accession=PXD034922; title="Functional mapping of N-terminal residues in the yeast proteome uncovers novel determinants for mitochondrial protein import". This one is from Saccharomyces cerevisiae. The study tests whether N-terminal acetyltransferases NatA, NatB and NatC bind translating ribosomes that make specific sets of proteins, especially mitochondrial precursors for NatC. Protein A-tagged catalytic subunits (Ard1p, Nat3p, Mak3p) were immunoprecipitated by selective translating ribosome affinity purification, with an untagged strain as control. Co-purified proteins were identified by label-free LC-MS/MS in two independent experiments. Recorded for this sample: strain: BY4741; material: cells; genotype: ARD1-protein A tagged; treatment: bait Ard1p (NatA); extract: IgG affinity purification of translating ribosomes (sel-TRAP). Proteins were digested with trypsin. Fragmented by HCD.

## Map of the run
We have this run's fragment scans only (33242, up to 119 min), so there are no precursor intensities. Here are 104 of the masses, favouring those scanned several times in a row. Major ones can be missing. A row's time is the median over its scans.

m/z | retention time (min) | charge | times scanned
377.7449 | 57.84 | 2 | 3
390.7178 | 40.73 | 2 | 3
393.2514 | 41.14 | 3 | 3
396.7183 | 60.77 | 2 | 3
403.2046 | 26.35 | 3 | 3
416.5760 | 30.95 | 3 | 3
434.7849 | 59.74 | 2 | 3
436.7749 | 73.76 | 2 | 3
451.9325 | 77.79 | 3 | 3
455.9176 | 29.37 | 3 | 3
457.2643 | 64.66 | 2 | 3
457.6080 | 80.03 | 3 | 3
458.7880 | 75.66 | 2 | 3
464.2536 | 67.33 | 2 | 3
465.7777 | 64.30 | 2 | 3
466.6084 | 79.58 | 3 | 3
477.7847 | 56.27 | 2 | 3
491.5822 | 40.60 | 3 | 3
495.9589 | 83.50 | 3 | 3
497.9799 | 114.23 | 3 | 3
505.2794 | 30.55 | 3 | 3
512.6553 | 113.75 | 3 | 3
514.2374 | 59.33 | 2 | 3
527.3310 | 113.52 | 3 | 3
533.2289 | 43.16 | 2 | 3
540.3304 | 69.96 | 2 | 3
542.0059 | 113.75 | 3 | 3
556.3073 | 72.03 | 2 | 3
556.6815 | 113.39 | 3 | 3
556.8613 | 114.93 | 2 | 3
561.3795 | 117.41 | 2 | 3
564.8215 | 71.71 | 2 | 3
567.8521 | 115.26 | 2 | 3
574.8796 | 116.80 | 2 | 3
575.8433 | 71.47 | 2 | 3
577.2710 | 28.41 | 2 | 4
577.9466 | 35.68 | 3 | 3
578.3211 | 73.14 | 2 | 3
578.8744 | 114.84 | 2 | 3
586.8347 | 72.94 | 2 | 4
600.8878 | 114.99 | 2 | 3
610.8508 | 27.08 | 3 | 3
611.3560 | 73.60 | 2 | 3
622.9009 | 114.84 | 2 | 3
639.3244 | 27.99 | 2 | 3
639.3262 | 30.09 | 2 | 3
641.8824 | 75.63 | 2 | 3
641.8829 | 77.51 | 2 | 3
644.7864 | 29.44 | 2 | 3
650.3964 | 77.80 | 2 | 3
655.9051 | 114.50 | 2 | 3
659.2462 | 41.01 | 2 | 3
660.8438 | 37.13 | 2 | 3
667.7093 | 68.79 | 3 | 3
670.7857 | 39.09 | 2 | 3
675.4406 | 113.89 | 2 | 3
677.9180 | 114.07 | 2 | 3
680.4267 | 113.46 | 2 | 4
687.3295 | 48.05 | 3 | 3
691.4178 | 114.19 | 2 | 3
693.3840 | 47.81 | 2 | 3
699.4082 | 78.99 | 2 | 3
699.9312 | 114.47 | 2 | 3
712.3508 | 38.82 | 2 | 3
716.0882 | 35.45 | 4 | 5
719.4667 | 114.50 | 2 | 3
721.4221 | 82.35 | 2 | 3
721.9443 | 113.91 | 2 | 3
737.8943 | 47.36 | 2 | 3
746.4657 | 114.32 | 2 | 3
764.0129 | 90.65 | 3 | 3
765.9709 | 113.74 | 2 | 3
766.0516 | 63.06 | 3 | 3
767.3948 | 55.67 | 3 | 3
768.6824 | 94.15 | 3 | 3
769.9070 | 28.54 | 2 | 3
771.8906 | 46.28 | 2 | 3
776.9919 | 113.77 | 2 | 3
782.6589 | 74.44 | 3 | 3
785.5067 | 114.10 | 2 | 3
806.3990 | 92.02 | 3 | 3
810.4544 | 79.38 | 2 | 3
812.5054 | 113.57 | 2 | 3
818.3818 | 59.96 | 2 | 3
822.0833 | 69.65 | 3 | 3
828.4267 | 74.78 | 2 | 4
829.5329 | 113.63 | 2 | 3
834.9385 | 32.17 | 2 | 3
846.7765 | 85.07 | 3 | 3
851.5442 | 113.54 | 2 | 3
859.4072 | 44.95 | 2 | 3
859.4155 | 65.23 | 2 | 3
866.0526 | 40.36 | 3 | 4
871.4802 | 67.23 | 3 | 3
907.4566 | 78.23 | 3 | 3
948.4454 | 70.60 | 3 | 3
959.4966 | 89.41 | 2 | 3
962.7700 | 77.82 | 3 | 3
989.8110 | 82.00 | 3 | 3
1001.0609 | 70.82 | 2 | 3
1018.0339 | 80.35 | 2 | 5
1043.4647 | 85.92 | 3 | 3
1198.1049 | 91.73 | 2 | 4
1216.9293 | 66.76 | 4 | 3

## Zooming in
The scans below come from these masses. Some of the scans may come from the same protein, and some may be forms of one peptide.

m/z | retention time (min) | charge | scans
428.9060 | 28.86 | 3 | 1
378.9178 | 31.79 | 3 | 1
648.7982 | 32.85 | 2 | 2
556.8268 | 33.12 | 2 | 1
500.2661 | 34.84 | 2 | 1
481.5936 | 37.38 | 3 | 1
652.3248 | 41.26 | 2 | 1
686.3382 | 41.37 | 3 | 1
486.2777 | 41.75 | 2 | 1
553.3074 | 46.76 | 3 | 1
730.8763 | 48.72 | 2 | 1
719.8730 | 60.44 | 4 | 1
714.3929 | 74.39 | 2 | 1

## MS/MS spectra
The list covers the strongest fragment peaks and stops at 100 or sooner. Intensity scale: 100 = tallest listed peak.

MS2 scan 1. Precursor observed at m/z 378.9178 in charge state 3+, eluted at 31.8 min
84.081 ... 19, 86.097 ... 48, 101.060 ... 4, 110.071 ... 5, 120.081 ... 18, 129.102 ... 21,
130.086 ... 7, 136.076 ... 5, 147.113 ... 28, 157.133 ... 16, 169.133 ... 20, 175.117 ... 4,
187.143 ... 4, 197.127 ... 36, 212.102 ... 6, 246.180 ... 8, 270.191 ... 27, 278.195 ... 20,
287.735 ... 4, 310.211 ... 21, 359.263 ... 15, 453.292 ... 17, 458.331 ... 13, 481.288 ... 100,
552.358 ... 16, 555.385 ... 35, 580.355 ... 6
Assignments:
147.113: y(1) +K
246.180: y(2) +V
359.263: y(3) +I
458.331: y(4) +V
555.385: y(5) +P
278.195: y(5) 2+
270.191: b(2) +RI
481.288: b(4) +PN
580.355: b(5) +V
129.102: y(1)-H2O
130.086: y(1)-NH3
453.292: a(4)
552.358: a(5)
169.133: internal VP-CO
197.127: internal VP
212.102: internal PN
310.211: internal PVI
84.081: immonium K-NH3
86.097: immonium L/I
Best match: RIPNVPVIVK (99%)

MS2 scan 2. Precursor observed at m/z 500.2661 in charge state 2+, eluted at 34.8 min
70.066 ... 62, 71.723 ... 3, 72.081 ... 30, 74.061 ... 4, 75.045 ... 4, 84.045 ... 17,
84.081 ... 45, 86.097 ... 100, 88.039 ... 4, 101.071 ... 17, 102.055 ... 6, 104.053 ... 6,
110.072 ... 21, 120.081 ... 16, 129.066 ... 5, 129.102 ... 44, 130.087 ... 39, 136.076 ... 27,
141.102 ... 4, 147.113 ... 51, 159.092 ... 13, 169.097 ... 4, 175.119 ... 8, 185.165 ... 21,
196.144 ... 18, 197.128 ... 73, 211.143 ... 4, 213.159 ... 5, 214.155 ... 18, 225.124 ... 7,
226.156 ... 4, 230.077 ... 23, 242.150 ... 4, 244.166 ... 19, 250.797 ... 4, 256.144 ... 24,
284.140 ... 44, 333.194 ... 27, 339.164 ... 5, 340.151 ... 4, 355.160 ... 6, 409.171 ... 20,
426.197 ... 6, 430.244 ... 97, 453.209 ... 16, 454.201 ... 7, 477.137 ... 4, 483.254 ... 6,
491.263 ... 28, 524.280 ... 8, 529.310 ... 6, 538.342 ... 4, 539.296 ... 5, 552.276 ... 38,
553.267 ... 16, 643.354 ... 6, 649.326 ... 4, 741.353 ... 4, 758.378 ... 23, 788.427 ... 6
Assignments:
147.113: y(1) +K
333.194: y(2) +W
430.244: y(3) +P
529.310: y(4) +V
643.354: y(5) +N
758.378: y(6) +D
242.150: b(2) +QL
129.102: y(1)-H2O
130.087: y(1)-NH3
741.353: y(6)-NH3
225.124: b(2)-NH3
339.164: b(3)-H2O
340.151: b(3)-NH3
453.209: b(4)-H2O
552.276: b(5)-H2O
553.267: b(5)-NH3
649.326: b(6)-H2O
101.071: a(1)
214.155: a(2)
491.263: p-H2O 2+
197.128: internal VP
230.077: internal DN
256.144: internal PW-CO
284.140: internal PW
426.197: internal DNVP
70.066: immonium P
72.081: immonium V
84.045: immonium Q-NH3
84.081: immonium K-NH3
86.097: immonium L/I
88.039: immonium D
159.092: immonium W
Best match: QLDNVPWK (99%)

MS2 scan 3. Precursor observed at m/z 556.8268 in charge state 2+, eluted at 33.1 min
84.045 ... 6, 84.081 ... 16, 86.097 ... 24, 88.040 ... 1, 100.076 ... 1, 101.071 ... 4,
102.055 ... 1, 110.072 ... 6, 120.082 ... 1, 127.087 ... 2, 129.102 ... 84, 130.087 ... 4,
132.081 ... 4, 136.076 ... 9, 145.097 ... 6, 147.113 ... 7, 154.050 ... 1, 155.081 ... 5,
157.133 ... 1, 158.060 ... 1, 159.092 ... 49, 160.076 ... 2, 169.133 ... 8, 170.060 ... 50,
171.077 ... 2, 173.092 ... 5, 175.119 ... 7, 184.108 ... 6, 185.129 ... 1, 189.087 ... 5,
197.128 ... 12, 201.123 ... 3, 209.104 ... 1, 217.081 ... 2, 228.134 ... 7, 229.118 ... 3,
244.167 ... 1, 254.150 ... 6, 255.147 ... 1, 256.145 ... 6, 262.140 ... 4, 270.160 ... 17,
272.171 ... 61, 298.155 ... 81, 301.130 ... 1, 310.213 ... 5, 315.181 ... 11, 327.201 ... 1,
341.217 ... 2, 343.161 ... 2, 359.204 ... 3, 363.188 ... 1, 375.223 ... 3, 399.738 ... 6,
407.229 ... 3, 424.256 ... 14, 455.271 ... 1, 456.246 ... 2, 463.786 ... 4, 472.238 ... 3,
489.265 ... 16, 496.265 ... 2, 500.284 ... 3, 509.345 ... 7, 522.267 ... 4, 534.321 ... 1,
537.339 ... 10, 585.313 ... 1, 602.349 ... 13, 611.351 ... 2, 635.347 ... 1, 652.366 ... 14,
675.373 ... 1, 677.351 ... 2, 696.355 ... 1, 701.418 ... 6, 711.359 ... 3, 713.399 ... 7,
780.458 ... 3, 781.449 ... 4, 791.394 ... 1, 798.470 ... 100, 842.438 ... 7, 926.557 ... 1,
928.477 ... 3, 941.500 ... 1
Assignments:
147.113: y(1) +K
262.140: y(2) +D
375.223: y(3) +L
489.265: y(4) +N
602.349: y(5) +L
701.418: y(6) +V
798.470: y(7) +P
399.738: y(7) 2+
926.557: y(8) +K
463.786: y(8) 2+
315.181: b(2) +WK
129.102: y(1)-H2O
130.087: y(1)-NH3
472.238: y(4)-NH3
780.458: y(7)-H2O
781.449: y(7)-NH3
455.271: y(8)-NH3 2+
298.155: b(2)-NH3
169.133: internal PV-CO
197.128: internal PV
201.123: internal LD-CO
228.134: internal LN
229.118: internal LD
310.213: internal PVL
327.201: internal VLN
341.217: internal LNL
343.161: internal NLD
424.256: internal PVLN
456.246: internal LNLD
537.339: internal PVLNL
652.366: internal PVLNLD
84.081: immonium K-NH3
86.097: immonium L/I
88.040: immonium D
159.092: immonium W
Best match: WKPVLNLDK (99%)

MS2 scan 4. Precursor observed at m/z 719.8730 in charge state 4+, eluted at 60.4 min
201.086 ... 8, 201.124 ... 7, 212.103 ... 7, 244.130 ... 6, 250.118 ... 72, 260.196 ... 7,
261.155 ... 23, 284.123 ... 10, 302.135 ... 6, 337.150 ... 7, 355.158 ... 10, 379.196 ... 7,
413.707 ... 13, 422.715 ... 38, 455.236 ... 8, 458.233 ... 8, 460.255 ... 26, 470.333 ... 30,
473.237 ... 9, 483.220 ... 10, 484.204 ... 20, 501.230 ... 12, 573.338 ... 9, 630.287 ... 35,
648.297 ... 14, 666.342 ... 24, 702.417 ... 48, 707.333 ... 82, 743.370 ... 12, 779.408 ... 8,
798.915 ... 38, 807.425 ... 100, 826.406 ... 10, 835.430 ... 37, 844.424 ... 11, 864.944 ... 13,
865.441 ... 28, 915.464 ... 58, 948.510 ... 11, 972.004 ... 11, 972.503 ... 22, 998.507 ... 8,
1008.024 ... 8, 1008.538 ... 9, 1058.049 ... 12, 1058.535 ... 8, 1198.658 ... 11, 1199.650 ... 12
Assignments:
261.155: y(2) +NK
707.333: y(6)
835.430: y(7) +K
948.510: y(8) +I
1198.658: y(10) +HL
807.425: y(14) 2+
864.944: y(15) 2+ +D
915.464: y(16) 2+ +T
972.004: y(17) 2+ +L
1058.049: y(19) 2+ +TA
501.230: b(5)
648.297: b(6) +F
244.130: y(2)-NH3
798.915: y(14)-NH3 2+
998.507: y(18)-H2O 2+
284.123: b(3)-NH3
355.158: b(4)-NH3
483.220: b(5)-H2O
484.204: b(5)-NH3
630.287: b(6)-H2O
743.370: b(7)-H2O
844.424: b(8)-H2O
473.237: a(5)
201.086: internal AE
212.103: internal PN
302.135: internal TAE
455.236: internal GFHL
865.441: y(15) 2+ isotope
972.503: y(17) 2+ isotope
Best match: QATAEFLTALTDPNGFHLIKPGYENK via the M+1 peak (90%)

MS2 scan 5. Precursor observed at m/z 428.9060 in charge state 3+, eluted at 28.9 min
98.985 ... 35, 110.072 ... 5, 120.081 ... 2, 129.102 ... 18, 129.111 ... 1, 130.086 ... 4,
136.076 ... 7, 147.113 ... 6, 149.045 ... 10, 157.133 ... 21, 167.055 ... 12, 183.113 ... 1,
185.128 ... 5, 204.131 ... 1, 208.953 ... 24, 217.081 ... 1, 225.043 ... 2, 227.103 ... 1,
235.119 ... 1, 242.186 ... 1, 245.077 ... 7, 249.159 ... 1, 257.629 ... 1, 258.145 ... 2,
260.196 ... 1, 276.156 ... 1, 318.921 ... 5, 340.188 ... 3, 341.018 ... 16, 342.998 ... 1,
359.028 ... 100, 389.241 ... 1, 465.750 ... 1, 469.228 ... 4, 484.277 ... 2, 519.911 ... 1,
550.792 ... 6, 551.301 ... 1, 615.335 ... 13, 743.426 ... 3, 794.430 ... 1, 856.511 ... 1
Assignments:
147.113: y(1) +K
276.156: y(2) +E
389.241: y(3) +I
615.335: y(5) +PE
743.426: y(6) +K
856.511: y(7) +L
550.792: y(9) 2+ +DE
185.128: b(2) +AL
129.102: y(1)-H2O
130.086: y(1)-NH3
258.145: y(2)-H2O
484.277: y(8)-H2O 2+
157.133: a(2)
Best match: ALDELKPEIEK (99%)

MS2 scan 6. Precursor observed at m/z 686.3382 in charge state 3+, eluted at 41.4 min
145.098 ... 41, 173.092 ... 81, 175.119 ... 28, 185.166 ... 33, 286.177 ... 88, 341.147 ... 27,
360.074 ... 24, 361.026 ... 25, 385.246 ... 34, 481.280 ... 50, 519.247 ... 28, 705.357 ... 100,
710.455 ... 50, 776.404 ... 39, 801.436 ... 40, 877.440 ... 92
Assignments:
175.119: y(1) +R
705.357: y(6)
877.440: y(8) +TA
173.092: b(2) +TA
286.177: b(3) +L
385.246: b(4) +V
145.098: a(2)
341.147: internal PEN
Best match: TALVYPENYETASVNTER (90%)

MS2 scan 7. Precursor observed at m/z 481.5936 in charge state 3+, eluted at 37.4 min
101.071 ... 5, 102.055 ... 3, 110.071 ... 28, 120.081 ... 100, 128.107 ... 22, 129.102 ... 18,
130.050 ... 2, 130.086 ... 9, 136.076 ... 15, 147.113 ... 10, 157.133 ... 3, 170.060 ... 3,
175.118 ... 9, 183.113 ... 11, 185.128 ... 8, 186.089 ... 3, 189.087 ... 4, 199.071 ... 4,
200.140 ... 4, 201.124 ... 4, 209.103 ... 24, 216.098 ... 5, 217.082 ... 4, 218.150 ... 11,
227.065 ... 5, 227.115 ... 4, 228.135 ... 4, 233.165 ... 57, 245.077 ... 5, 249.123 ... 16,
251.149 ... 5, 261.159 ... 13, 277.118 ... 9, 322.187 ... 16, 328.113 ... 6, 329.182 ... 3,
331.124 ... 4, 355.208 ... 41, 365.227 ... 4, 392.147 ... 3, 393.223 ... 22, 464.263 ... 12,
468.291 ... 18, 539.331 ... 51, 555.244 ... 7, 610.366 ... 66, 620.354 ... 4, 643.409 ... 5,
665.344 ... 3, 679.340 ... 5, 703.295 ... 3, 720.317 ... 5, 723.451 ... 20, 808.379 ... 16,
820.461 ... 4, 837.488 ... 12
Assignments:
147.113: y(1) +K
218.150: y(2) +A
355.208: y(3) +H
468.291: y(4) +I
539.331: y(5) +A
610.366: y(6) +A
723.451: y(7) +L
837.488: y(8) +N
665.344: y(12) 2+
261.159: b(2) +LF
720.317: b(6)
129.102: y(1)-H2O
130.086: y(1)-NH3
200.140: y(2)-H2O
201.124: y(2)-NH3
820.461: y(8)-NH3
703.295: b(6)-NH3
233.165: a(2)
157.133: internal LA-CO
185.128: internal LA
189.087: internal DT-CO
199.071: internal DT-H2O
209.103: internal HA
216.098: internal TN
217.082: internal DT
227.065: internal ED-H2O
228.135: internal NL
245.077: internal ED
249.123: internal FE-CO
251.149: internal IH
277.118: internal FE
322.187: internal AIH
329.182: internal TNL
331.124: internal DTN
392.147: internal FED
393.223: internal AAIH
102.055: immonium E
110.071: immonium H
120.081: immonium F
Best match: LFEDTNLAAIHAK (99%)

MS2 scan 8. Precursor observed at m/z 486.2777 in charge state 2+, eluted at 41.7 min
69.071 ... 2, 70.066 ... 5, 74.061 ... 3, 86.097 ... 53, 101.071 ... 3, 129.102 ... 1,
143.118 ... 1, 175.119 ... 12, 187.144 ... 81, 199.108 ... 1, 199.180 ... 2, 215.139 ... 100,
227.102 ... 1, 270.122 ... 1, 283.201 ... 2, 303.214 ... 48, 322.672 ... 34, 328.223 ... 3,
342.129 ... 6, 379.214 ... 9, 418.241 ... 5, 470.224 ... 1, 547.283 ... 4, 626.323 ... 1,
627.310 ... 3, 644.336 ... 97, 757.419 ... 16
Assignments:
175.119: y(1) +R
303.214: y(2) +K
418.241: y(3) +D
547.283: y(4) +E
644.336: y(5) +P
322.672: y(5) 2+
757.419: y(6) +I
379.214: y(6) 2+
215.139: b(2) +TL
328.223: b(3) +I
626.323: y(5)-H2O
627.310: y(5)-NH3
74.061: a(1)
187.144: a(2)
199.108: internal PE-CO
227.102: internal PE
342.129: internal PED
470.224: internal PEDK
70.066: immonium P
86.097: immonium L/I
Best match: TLIPEDKR (99%)

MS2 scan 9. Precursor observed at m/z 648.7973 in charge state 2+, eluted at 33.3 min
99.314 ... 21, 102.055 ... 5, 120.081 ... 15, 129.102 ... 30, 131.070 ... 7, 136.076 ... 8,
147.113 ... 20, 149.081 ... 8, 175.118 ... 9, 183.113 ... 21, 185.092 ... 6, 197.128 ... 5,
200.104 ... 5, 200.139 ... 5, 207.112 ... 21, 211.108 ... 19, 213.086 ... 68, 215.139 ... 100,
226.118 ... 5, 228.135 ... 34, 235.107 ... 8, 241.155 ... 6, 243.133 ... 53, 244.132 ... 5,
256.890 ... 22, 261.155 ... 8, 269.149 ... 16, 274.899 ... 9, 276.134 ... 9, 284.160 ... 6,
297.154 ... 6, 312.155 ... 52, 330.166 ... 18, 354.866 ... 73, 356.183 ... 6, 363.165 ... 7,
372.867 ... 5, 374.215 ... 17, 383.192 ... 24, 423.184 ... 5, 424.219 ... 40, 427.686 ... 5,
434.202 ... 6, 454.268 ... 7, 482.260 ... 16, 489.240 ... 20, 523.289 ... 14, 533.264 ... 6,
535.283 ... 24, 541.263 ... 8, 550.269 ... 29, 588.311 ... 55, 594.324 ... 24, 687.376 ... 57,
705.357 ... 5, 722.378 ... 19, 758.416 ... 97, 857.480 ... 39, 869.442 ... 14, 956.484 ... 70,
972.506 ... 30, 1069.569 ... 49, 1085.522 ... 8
Assignments: nothing assigned
Best match: unassigned

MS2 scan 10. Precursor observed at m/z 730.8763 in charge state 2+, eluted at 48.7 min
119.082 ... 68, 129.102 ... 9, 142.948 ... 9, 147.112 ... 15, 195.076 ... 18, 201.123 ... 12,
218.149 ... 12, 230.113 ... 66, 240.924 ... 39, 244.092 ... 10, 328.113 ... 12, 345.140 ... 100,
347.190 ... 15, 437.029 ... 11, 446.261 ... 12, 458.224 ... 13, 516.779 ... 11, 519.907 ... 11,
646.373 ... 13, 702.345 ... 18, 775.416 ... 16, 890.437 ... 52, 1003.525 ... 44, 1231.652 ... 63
Assignments:
147.112: y(1) +K
218.149: y(2) +A
347.190: y(3) +E
446.261: y(4) +V
646.373: y(6) +SL
775.416: y(7) +E
890.437: y(8) +D
1003.525: y(9) +L
1231.652: y(11) +DL
230.113: b(2) +TQ
345.140: b(3) +D
458.224: b(4) +L
129.102: y(1)-H2O
201.123: y(2)-NH3
328.113: b(3)-NH3
244.092: internal QD
Best match: TQDLLDESLVEAK (99%)

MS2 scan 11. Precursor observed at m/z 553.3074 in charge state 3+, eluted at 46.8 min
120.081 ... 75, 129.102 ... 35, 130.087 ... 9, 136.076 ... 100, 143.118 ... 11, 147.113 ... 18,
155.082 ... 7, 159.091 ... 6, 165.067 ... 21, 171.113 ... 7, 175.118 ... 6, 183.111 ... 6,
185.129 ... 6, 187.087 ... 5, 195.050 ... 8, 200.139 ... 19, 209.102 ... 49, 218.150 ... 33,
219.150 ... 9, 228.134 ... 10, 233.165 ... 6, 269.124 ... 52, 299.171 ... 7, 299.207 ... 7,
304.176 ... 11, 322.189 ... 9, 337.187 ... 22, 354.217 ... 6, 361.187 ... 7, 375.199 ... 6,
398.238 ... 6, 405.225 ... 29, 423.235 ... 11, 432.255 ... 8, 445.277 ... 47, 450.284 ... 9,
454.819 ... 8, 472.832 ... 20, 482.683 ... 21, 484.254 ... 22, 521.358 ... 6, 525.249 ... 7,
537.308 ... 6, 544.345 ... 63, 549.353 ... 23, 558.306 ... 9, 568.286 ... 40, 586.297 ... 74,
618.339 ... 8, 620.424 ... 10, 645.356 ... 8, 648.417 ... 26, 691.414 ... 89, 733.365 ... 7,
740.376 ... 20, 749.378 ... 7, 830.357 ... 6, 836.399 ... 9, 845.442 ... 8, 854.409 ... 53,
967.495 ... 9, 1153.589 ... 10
Assignments:
147.113: y(1) +K
218.150: y(2) +A
445.277: y(5) +GGI
544.345: y(6) +V
691.414: y(7) +F
618.339: y(12) 2+
209.102: b(2) +HA
322.189: b(3) +L
423.235: b(4) +T
586.297: b(5) +Y
740.376: b(7) +PG
854.409: b(8) +N
967.495: b(9) +I
484.254: b(9) 2+
129.102: y(1)-H2O
130.087: y(1)-NH3
200.139: y(2)-H2O
304.176: b(3)-H2O
405.225: b(4)-H2O
568.286: b(5)-H2O
836.399: b(8)-H2O
558.306: a(5)
143.118: internal GI-CO
155.082: internal PG
171.113: internal GI
185.129: internal AL
228.134: internal NI
269.124: internal PGN
299.171: internal GGIA
361.187: internal FVGG
120.081: immonium F
136.076: immonium Y
Best match: HALTYPGNIFVGGIAK (99%)

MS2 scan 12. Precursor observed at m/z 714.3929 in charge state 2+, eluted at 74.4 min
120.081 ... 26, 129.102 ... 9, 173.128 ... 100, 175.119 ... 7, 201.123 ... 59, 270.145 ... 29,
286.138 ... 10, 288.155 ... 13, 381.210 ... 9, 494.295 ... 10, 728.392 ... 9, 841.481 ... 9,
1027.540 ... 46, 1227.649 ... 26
Assignments:
381.210: y(3) +FSK
494.295: y(4) +L
728.392: y(6) +SF
841.481: y(7) +L
1027.540: y(9) +GE
1227.649: y(11) +SI
201.123: b(2) +SL
288.155: b(3) +S
129.102: y(1)-H2O
270.145: b(3)-H2O
173.128: a(2)
120.081: immonium F
Best match: SLSIGELSFLFSK (99%)

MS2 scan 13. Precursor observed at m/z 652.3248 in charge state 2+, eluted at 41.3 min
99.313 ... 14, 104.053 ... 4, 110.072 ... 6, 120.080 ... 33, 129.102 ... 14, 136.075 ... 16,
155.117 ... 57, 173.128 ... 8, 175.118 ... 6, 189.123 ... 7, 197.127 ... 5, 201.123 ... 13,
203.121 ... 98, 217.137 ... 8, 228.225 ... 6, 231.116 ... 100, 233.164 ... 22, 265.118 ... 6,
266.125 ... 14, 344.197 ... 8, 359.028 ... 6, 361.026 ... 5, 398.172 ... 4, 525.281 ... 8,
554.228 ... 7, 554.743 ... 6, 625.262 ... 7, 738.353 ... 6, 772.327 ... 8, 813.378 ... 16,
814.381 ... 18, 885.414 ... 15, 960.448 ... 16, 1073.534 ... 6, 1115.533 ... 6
Assignments:
189.123: y(2) +LG
525.281: y(5) +HQA
813.378: y(8) +SSN
960.448: y(9) +F
1073.534: y(10) +L
231.116: b(2) +VM
344.197: b(3) +L
1115.533: b(10)
203.121: a(2)
266.125: internal HQ
104.053: immonium M
110.072: immonium H
120.080: immonium F
Best match: VMLFSSNHQALG (90%)

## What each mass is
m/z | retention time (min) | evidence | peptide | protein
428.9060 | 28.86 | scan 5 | ALDELKPEIEK | LRP1
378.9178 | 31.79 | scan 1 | RIPNVPVIVK | RPL28
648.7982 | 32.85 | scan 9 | unknown | -
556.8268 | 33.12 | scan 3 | WKPVLNLDK | RPL28
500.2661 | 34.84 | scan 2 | QLDNVPWK | PEP3
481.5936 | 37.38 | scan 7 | LFEDTNLAAIHAK | HHT1
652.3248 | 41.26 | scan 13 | VMLFSSNHQALG | MAG2
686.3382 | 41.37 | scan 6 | TALVYPENYETASVNTER | FAP1
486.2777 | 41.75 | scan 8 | TLIPEDKR | RPL28
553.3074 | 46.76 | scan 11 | HALTYPGNIFVGGIAK | YGR250C
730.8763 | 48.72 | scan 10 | TQDLLDESLVEAK | FAP1
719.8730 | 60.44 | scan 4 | QATAEFLTALTDPNGFHLIKPGYENK via the M+1 peak | SNQ2
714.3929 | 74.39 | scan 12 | SLSIGELSFLFSK | YGR250C

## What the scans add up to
- Scans 1, 3 and 8: 3 peptides of Large ribosomal subunit protein uL15 (RPL28, P02406). These scans cover residues 69-77, 80-87 and 117-126 of its 149 residues.
- Scans 6 and 10: 2 peptides of FKBP12-associated protein 1 (FAP1, P53971). These scans cover residues 443-455 and 897-914 of its 965 residues.
- Scans 11 and 12: 2 peptides of Uncharacterized RNA-binding protein YGR250C (YGR250C, P53316). These scans cover residues 189-217 of its 781 residues.